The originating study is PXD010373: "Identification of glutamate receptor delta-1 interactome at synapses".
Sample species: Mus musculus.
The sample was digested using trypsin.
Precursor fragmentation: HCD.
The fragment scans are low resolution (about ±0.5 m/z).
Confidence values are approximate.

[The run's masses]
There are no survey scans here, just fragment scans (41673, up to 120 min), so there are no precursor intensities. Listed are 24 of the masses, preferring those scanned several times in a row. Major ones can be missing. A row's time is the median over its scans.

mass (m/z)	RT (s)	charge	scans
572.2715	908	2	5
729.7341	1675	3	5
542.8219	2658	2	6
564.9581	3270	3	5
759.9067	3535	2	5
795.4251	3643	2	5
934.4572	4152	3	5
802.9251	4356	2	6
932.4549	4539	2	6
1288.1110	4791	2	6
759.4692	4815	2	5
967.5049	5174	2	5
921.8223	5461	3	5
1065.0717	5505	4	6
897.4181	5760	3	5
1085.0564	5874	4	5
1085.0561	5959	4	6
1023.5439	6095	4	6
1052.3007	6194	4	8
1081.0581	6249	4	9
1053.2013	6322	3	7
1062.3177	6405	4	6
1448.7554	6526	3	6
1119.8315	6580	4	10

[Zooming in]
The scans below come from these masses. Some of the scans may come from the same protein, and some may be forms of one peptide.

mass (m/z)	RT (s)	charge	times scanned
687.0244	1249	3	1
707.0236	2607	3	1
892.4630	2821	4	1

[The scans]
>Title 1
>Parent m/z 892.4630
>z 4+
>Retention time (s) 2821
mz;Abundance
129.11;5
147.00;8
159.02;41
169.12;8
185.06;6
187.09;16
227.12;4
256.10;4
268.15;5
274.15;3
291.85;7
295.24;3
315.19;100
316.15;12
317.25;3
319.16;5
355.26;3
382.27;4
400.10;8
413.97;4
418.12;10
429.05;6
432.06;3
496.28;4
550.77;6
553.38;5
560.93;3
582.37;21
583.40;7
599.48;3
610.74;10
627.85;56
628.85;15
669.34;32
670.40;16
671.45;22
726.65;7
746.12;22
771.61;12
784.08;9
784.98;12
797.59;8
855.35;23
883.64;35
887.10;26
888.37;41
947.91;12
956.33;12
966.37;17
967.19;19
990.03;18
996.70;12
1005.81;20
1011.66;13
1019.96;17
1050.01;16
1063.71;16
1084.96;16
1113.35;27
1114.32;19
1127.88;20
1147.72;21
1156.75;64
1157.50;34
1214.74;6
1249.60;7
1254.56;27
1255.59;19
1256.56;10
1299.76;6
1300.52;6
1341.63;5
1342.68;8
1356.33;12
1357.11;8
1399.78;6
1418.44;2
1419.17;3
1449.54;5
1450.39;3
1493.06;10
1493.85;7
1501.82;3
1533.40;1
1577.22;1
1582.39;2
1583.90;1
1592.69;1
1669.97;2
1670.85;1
Peak labels: 315.19 is y3, 1156.75 is b24^2, 627.85 is y12^2, 159.02 is immonium W, 669.34 is y7, 1113.35 is b23^2, 1254.56 is y12, 855.35 is y8, 671.45 is y13^2, 1147.72 is b24-18^2, 582.37 is y6, 1005.81 is b21^2, 1255.59 is y12 13C, 670.40 is y7 13C, 187.09 is b2, 1011.66 is b11, 771.61 is b24^3, 1356.33 is b28^2, 996.70 is b21-18^2, 418.12 is b5, 1493.06 is b30^2, 1342.68 is y26^2, 400.10 is b5-18, 169.12 is b2-18, 147.00 is y1, 291.85 is y6^2, 583.40 is y6 13C, 1341.63 is y13, 129.11 is y1-18, 256.10 is b3-18, 1501.82 is b16, 274.15 is b3
Sequence: SVSGSPEPAAKKPPAPPSPVQSQSPSTNWSPAVPAK as its M+1 isotope
Estimated probability: 85%
Alternative assignments: other - 15%

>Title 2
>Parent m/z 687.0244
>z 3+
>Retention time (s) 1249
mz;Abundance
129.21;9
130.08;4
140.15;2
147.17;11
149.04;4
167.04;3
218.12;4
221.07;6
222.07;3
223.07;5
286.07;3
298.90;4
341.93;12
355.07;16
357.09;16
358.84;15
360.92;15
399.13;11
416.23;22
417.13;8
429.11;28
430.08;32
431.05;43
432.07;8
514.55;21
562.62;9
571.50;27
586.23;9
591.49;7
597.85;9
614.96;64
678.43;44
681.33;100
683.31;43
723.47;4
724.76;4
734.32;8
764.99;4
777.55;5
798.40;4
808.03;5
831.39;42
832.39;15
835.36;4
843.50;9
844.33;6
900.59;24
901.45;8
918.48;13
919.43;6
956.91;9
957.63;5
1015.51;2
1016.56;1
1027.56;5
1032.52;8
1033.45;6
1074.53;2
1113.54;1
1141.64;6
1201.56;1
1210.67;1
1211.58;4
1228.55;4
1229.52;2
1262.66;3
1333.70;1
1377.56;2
Peak labels: 681.33 is prec-18^3, 614.96 is b10^2, 831.39 is y8, 571.50 is b9^2, 416.23 is y8^2, 514.55 is b8^2, 357.09 is y3-17, 832.39 is y8 13C, 918.48 is y9, 341.93 is b5^2, 399.13 is b6^2 or b3-18, 147.17 is y1, 843.50 is b15^2, 129.21 is y1-18, 956.91 is b17^2, 734.32 is y7, 1032.52 is y10, 1141.64 is b9, 919.43 is y9 13C, 1033.45 is y10 13C, 223.07 is y4^2, 1027.56 is b8, 808.03 is b14^2, 1211.58 is b10-17, 1228.55 is b10, 1262.66 is y12, 1015.51 is y10-17, 1229.52 is b10 13C, 1377.56 is y13, 1016.56 is y10-17 13C
Sequence: LFRHKDTENSPTTSANLK
Estimated probability: 99%
Alternative assignments: none in contention

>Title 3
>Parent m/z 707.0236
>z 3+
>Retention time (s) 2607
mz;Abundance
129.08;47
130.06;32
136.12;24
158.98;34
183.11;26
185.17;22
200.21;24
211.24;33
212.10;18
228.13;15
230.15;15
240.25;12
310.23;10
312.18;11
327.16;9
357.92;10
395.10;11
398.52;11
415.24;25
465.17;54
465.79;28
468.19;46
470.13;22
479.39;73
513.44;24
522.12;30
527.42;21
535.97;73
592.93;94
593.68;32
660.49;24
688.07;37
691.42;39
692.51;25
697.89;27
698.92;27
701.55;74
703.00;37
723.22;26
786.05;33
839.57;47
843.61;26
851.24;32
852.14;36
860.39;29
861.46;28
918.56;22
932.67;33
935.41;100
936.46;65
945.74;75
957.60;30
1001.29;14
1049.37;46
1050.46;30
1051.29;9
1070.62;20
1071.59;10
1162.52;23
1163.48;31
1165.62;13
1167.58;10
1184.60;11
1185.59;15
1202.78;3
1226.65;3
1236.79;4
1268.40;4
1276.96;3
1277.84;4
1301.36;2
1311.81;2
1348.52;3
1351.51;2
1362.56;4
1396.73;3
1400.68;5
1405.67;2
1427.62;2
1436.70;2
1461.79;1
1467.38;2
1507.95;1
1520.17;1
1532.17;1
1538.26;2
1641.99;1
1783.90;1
Peak labels: 935.41 is y7, 592.93 is b10^2, 945.74 is y15^2, 535.97 is b9^2, 479.39 is b8^2, 936.46 is y7 13C, 129.08 is y1-18, 1049.37 is y8, 468.19 is y7^2, 158.98 is immonium W, 1050.46 is y8 13C, 957.60 is b8, 723.22 is y5, 1162.52 is y9, 1070.62 is b9, 230.15 is b2, 1184.60 is b10, 1071.59 is b9 13C, 1167.58 is b10-17, 357.92 is b9^3, 1362.56 is y11, 1396.73 is b12
Sequence: TKENRQSIINPDWNFEK
Estimated probability: 90%
Alternative assignments: none in contention

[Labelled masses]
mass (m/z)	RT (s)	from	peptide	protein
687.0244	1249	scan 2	LFRHKDTENSPTTSANLK	Bcas1
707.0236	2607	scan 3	TKENRQSIINPDWNFEK	Nsf
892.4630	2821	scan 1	SVSGSPEPAAKKPPAPPSPVQSQSPSTNWSPAVPAK as its M+1 isotope	Srrm1